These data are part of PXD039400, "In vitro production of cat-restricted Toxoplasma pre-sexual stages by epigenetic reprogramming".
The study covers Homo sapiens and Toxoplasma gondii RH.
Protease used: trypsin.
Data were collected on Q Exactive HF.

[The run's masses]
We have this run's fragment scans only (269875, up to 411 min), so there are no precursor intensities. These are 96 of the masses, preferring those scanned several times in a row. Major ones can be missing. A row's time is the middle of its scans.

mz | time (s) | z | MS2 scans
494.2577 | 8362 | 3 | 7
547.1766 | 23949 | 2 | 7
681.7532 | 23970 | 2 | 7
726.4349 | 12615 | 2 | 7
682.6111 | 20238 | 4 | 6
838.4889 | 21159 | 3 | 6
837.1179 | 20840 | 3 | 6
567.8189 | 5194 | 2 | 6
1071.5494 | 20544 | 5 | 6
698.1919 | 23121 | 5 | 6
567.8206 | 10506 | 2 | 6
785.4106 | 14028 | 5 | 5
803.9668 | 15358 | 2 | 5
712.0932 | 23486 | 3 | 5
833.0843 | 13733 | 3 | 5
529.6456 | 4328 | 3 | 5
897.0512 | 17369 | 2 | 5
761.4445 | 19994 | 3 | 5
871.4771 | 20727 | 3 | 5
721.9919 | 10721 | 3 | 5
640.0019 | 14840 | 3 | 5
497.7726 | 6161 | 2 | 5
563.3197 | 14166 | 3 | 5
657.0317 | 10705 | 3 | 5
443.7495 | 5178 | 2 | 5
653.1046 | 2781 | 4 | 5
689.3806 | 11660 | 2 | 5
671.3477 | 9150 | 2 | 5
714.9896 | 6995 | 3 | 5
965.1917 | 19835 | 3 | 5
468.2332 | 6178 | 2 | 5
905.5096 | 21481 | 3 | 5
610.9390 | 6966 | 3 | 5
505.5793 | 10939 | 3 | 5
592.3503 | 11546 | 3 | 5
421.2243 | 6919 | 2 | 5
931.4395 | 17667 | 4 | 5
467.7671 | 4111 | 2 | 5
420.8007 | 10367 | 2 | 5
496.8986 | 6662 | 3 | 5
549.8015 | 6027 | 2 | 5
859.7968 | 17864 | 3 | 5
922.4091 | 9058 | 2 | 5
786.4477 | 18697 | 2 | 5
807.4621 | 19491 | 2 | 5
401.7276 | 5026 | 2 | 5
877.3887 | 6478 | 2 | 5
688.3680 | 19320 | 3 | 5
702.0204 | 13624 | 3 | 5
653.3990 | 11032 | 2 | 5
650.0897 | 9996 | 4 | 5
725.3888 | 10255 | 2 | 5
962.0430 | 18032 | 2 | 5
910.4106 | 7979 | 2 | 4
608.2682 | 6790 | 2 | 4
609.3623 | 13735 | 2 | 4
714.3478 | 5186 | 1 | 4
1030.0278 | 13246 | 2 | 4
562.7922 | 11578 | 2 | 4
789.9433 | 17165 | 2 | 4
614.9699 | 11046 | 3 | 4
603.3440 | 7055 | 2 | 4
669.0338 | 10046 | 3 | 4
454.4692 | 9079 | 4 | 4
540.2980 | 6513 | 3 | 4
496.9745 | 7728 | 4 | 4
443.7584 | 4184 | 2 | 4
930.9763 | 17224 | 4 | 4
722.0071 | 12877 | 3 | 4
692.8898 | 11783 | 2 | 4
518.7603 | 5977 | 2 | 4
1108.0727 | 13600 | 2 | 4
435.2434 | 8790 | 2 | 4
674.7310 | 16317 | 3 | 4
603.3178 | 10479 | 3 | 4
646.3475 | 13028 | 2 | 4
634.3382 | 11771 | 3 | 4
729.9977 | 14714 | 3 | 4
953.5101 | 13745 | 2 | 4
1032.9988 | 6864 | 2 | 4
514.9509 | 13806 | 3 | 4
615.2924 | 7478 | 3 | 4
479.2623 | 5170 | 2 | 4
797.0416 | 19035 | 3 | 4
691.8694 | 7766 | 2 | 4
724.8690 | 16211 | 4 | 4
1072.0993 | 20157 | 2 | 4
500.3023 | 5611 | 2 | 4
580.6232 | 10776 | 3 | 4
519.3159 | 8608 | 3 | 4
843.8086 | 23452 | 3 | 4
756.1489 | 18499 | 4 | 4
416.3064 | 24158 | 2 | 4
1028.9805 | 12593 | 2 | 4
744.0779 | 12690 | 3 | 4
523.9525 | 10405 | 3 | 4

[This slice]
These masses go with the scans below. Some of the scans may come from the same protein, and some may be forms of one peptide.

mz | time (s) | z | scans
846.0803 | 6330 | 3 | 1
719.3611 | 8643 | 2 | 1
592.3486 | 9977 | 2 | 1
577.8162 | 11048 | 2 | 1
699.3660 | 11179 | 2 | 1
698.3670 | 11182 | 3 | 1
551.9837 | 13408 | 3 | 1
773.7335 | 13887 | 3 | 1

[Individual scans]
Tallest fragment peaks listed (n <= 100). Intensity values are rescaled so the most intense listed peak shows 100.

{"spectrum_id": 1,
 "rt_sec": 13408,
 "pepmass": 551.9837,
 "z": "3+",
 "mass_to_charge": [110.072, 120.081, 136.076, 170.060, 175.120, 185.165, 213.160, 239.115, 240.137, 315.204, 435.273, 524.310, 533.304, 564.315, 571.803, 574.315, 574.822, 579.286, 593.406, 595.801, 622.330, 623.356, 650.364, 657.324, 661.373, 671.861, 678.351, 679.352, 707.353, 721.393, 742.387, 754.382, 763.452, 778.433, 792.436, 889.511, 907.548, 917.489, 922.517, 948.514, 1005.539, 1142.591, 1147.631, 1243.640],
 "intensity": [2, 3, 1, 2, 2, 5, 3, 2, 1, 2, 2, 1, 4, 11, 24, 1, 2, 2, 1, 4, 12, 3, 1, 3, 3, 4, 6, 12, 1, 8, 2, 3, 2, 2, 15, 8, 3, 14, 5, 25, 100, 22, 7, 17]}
Ion assignments:
y1 +R 175.120
y3 +LF 435.273
y4 +E 564.315
y5 +D 679.352
y6 +L 792.436
y8 +GV 948.514
y9 +G 1005.539
y10 +H 1142.591
y10++ 571.803
y11 +T 1243.640
y11++ 622.330
y12++ +V 671.861
y13++ +V 721.393
b2 +VL 213.160
b8 763.452
a2 185.165
TH internal 239.115
immonium H 110.072
immonium F 120.081
Rank 1: VLVVTHGGVLDELFR
Probability correct: 99%
Competing matches: none
From: Phosphoglycerate mutase family protein (BN1205_020340, B9PFU2, Toxoplasma gondii)

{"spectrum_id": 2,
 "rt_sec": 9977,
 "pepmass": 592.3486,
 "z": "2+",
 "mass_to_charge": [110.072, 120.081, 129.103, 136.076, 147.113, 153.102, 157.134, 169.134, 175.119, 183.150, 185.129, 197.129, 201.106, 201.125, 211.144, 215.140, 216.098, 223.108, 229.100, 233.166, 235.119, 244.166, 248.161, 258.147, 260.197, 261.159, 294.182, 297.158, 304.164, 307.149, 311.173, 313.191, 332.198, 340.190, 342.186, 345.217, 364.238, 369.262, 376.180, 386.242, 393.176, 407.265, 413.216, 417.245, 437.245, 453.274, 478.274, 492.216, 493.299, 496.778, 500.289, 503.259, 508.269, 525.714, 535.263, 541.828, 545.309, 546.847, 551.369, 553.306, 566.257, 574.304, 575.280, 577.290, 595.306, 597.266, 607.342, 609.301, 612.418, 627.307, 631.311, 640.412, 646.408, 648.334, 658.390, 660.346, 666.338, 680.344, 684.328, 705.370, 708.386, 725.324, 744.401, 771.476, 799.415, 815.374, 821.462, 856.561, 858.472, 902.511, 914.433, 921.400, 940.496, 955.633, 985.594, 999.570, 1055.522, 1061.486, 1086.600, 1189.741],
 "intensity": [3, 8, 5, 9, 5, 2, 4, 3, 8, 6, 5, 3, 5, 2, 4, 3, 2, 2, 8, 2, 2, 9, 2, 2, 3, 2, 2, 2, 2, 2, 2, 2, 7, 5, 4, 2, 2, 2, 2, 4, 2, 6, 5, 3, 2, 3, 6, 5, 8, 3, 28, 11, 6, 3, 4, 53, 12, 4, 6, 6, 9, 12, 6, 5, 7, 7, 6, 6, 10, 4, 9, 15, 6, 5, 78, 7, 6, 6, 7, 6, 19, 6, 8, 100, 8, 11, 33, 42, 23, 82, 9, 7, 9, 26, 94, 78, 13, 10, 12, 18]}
Ion assignments:
y1 +R 175.119
y2 +E 304.164
y3 +L 417.245
y4 +Q 545.309
y5 +L 658.390
y6 +I 771.476
y6++ 386.242
y7 +M 902.511
y8 +P 999.570
y8++ 500.289
b2 +LA 185.129
a2 157.134
PMI internal 342.186
Rank 1: LAPMILQLER
Probability correct: 99%
Competing matches: none
From: Transmembrane protein (TGVEG_272695, V4Z6Z8, Toxoplasma gondii)

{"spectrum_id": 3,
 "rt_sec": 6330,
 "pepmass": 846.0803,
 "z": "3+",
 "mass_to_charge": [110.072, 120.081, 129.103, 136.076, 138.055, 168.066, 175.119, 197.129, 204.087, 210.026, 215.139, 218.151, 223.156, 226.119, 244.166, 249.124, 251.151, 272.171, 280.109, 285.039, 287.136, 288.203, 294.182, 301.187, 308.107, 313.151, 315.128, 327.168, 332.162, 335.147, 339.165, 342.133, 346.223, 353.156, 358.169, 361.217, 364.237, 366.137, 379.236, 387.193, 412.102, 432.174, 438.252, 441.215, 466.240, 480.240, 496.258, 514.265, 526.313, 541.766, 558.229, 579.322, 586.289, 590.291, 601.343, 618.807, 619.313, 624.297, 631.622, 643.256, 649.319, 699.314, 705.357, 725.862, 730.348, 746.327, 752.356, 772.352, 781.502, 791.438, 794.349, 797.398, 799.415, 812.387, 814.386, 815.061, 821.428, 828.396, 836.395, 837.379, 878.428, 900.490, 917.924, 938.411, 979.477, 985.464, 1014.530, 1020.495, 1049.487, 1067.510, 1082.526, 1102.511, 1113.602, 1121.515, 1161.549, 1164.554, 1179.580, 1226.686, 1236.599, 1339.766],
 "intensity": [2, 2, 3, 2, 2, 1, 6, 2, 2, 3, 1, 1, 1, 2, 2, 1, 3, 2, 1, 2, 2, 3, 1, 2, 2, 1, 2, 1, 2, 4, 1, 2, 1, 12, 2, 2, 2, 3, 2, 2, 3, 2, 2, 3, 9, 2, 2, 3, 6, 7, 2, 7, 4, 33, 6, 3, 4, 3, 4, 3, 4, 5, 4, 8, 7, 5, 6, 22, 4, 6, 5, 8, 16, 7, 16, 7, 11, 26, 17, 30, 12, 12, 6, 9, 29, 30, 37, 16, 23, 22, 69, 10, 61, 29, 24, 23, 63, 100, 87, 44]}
Ion assignments:
y1 +R 175.119
y2 +I 288.203
y4 +TH 526.313
y7 +ASD 799.415
y9 +GE 985.464
y10 +P 1082.526
y10++ 541.766
y11 +P 1179.580
y11++ 590.291
y12 +G 1236.599
y12++ 618.807
b4 432.174
immonium H 110.072
y12++ isotope 619.313
Rank 1: SSEQTEEPVLSIGPPGEASDTHIR
Probability correct: 90%
Competing matches: none
From: Transmembrane protein (TGVEG_272695, V4Z6Z8, Toxoplasma gondii)
Another precursor seems to contribute: SQHIIVNALDNIQAR/2 at m/z 846.46, with b3 353.156, b4 466.240, b5 579.322, y5 601.343, y8 900.490, y9 1014.530, y10 1113.602, y11 1226.686, y12 1339.766

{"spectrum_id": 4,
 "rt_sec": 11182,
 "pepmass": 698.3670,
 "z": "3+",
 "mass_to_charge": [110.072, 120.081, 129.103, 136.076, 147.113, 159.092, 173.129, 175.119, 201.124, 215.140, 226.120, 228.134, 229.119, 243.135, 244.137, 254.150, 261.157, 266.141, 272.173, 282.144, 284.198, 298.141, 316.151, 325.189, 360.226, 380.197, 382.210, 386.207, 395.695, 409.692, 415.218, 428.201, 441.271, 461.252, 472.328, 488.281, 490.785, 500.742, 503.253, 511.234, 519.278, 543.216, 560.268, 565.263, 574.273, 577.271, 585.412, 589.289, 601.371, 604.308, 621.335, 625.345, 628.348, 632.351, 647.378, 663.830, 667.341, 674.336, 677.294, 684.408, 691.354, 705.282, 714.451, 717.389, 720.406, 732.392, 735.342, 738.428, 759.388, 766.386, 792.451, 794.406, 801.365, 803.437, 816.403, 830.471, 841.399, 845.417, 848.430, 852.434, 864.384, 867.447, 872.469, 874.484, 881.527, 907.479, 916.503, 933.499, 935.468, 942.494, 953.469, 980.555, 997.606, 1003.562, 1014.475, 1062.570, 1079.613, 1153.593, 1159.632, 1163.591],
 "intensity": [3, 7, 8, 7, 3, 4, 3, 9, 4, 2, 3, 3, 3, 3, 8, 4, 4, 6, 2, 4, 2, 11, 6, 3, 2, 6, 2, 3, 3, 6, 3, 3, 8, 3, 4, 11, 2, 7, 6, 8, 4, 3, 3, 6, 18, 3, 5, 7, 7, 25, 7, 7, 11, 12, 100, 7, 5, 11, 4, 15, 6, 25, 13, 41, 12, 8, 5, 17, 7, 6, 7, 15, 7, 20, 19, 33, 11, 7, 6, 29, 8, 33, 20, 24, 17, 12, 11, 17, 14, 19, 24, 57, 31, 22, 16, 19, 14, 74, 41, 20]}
Ion assignments:
y1 +R 175.119
y4 +VVV 472.328
y5 +L 585.412
y6 +E 714.451
y7 +C[Carbamidomethyl] 874.484
b7 735.342
b8 +L 848.430
immonium H 110.072
Rank 1: QSPHLDGLASNVC[Carbamidomethyl]ELVVVR
Probability correct: 90%
Competing matches: none
From: Phosphoglycerate mutase family protein (BN1205_020340, B9PFU2, Toxoplasma gondii)

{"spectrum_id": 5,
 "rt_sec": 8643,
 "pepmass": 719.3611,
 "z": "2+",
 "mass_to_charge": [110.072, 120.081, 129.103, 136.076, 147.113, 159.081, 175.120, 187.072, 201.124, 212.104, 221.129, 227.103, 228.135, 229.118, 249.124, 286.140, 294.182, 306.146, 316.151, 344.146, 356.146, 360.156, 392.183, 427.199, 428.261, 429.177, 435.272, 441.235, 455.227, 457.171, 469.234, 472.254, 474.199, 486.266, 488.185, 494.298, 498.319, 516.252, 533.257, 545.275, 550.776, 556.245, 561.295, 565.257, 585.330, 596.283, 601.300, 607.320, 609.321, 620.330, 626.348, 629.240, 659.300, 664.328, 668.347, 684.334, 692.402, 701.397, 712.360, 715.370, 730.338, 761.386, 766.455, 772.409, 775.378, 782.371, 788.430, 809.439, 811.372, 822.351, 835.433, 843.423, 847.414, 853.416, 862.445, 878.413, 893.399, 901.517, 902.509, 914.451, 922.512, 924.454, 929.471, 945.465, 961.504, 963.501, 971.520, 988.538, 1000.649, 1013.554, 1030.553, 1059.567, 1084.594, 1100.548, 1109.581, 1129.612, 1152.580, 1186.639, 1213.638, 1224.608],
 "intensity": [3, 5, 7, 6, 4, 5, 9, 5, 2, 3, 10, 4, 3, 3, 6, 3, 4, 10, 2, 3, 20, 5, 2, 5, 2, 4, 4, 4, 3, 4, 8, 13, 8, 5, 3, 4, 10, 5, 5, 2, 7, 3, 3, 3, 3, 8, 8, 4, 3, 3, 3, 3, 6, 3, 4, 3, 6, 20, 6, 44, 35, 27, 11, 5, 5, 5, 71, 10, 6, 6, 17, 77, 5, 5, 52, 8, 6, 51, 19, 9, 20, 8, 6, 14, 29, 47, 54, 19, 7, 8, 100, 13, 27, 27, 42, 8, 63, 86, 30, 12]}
Ion assignments:
y1 +R 175.120
y5 561.295
y7 +PG 715.370
y8 +F 862.445
y9 +V 961.504
b2 +NP 212.104
b4 +DF 474.199
y4-H2O 486.266
y6-NH3 601.300
y9-H2O++ 472.254
b4-NH3 457.171
b5-NH3 556.245
immonium F 120.081
Rank 1: NPDFVFPGGESLR via the M+3 peak
Probability correct: 60%
Competing matches: none
From: Phosphoglycerate mutase family protein (BN1205_020340, B9PFU2, Toxoplasma gondii), if the peptide is right

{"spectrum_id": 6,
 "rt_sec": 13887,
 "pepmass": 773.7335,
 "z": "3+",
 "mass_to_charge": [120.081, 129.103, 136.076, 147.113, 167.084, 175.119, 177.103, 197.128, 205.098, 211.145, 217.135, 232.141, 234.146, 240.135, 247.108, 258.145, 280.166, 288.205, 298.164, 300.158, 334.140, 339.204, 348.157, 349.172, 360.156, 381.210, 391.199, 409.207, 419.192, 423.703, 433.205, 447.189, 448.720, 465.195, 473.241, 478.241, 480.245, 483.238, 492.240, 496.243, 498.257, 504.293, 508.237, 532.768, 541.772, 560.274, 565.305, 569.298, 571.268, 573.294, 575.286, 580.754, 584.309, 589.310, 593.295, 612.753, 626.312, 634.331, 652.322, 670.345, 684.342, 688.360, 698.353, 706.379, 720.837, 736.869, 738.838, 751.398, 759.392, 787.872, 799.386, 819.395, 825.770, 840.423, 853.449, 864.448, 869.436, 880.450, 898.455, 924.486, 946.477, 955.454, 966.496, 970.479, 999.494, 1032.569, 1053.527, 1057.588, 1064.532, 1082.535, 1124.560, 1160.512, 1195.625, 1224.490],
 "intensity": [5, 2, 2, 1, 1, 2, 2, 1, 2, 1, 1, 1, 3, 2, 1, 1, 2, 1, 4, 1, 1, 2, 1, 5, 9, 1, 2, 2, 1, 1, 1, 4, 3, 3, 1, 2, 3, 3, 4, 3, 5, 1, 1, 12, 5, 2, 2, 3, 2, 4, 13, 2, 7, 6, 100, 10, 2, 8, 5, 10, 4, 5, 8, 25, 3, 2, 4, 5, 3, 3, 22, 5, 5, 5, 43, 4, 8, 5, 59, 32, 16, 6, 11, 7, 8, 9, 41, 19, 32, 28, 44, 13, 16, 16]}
Ion assignments:
y1 +K 147.113
y2 +S 234.146
y3 +D 349.172
y4 +F 496.243
y5 +P 593.295
y6 +L 706.379
y7 +F 853.449
y8 +A 924.486
y9 +E 1053.527
y10 +A 1124.560
b2 +VP 197.128
b6 670.345
b8 +VE 898.455
b9++ +P 498.257
b10 +S 1082.535
b10++ 541.772
b11 +I 1195.625
b13++ +AE 698.353
y1-H2O 129.103
y5-H2O 575.286
b5-H2O 565.305
b7-H2O 751.398
b8-H2O 880.450
b10-H2O 1064.532
b10-H2O++ 532.768
b11-H2O++ 589.310
LP internal 211.145
EK-H2O internal 240.135
EK internal 258.145
EAF internal 348.157
PFD internal 360.156
AEAF internal 419.192
PFDS internal 447.189
LPFD internal 473.241
PSIAEA internal 569.298
immonium F 120.081
Rank 1: VPEKESVEPSIAEAFLPFDSK
Probability correct: 99%
Competing matches: none
From: Transmembrane protein (TGVEG_272695, V4Z6Z8, Toxoplasma gondii)

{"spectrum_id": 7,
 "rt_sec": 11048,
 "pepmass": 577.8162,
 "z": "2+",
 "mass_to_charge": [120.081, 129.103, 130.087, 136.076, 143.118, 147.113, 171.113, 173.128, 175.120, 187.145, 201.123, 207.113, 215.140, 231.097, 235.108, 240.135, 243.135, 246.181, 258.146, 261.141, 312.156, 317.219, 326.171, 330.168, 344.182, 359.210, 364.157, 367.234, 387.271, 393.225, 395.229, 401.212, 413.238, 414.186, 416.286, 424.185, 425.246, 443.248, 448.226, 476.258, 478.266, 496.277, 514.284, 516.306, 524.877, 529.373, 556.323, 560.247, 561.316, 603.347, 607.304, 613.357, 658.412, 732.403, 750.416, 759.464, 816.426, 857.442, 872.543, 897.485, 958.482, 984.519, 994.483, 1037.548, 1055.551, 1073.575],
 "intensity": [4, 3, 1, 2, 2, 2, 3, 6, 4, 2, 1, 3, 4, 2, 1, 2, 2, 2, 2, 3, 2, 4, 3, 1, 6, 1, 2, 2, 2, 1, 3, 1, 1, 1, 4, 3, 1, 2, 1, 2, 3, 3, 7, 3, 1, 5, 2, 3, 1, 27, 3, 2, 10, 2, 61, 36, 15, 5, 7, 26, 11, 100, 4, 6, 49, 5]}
Ion assignments:
y1 +R 175.120
y3 +IV 387.271
y5 +SE 603.347
y6 +F 750.416
y7 +F 897.485
y8 +S 984.519
y9 +A 1055.551
b2 +VA 171.113
b3 +S 258.146
y6-H2O 732.403
y9-H2O 1037.548
b3-H2O 240.135
a2 143.118
SF-CO internal 207.113
EI-CO internal 215.140
SF internal 235.108
EI internal 243.135
SEI-H2O internal 312.156
SEI internal 330.168
immonium F 120.081
Rank 1: VASFFSEIVR
Probability correct: 99%
Competing matches: none
From: Phosphoglycerate mutase family protein (BN1205_020340, B9PFU2, Toxoplasma gondii)

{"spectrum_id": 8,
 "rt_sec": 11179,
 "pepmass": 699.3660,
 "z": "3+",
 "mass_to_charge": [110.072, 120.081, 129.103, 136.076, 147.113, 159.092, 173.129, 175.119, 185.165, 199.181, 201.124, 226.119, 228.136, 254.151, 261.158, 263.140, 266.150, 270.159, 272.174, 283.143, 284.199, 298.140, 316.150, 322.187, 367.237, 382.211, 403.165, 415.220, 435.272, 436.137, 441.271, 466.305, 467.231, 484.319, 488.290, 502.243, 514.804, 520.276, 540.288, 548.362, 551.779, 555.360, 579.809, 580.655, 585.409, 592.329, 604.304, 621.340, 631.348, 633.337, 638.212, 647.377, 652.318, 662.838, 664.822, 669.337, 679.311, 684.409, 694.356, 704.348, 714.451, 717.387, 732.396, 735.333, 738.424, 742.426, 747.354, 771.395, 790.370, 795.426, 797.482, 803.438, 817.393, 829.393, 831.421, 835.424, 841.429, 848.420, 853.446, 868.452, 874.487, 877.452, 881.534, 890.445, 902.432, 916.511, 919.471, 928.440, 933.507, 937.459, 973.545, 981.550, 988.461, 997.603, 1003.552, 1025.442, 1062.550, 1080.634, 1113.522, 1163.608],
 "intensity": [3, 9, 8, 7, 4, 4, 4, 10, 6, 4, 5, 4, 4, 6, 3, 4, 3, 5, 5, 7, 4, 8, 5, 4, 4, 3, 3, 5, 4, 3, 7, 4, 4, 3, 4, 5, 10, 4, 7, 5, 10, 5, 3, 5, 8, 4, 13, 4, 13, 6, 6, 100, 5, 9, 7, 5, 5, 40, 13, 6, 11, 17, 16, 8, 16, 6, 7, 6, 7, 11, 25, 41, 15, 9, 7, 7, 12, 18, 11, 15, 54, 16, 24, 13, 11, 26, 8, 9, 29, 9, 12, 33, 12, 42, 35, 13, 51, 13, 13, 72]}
Ion assignments:
y1 +R 175.119
y5 585.409
y6 +E 714.451
y7 +C[Carbamidomethyl] 874.487
y8 +V 973.545
b7 735.333
b8 +L 848.420
b9 +A 919.471
b9-NH3 902.432
immonium H 110.072
Rank 1: QSPHLDGLASN[Deamidated]VC[Carbamidomethyl]ELVVVR via the M+2 peak
Probability correct: 45%
Competing matches: QSPHLDGLASNVC[Carbamidomethyl]ELVVVR via the M+3 peak (20%)
The 1 Da shift has two readings: isotope or deamidation.
From: Phosphoglycerate mutase family protein (BN1205_020340, B9PFU2, Toxoplasma gondii), if the peptide is right

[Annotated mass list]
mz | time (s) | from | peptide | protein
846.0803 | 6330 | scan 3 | SSEQTEEPVLSIGPPGEASDTHIR | Transmembrane protein (V4Z6Z8)
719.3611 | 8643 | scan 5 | NPDFVFPGGESLR via the M+3 peak (uncertain) | Phosphoglycerate mutase family protein (B9PFU2), if the peptide is right
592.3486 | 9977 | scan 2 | LAPMILQLER | Transmembrane protein (V4Z6Z8)
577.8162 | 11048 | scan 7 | VASFFSEIVR | Phosphoglycerate mutase family protein (B9PFU2)
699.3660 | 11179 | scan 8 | QSPHLDGLASN[Deamidated]VC[Carbamidomethyl]ELVVVR via the M+2 peak (only a guess) | Phosphoglycerate mutase family protein (B9PFU2), if the peptide is right
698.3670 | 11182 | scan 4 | QSPHLDGLASNVC[Carbamidomethyl]ELVVVR | Phosphoglycerate mutase family protein (B9PFU2)
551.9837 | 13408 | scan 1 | VLVVTHGGVLDELFR | Phosphoglycerate mutase family protein (B9PFU2)
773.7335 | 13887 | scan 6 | VPEKESVEPSIAEAFLPFDSK | Transmembrane protein (V4Z6Z8)

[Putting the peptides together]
- Scans 1, 4 and 7: 3 peptides of Phosphoglycerate mutase family protein (BN1205_020340, B9PFU2, Toxoplasma gondii). These scans cover residues 32-50, 184-193 and 200-214 of its 307 residues. Scans 5 and 8 may belong here too.
- Scans 2, 3 and 6: 3 peptides of Transmembrane protein (TGVEG_272695, V4Z6Z8, Toxoplasma gondii). These scans cover residues 77-86, 235-255 and 445-468 of its 614 residues.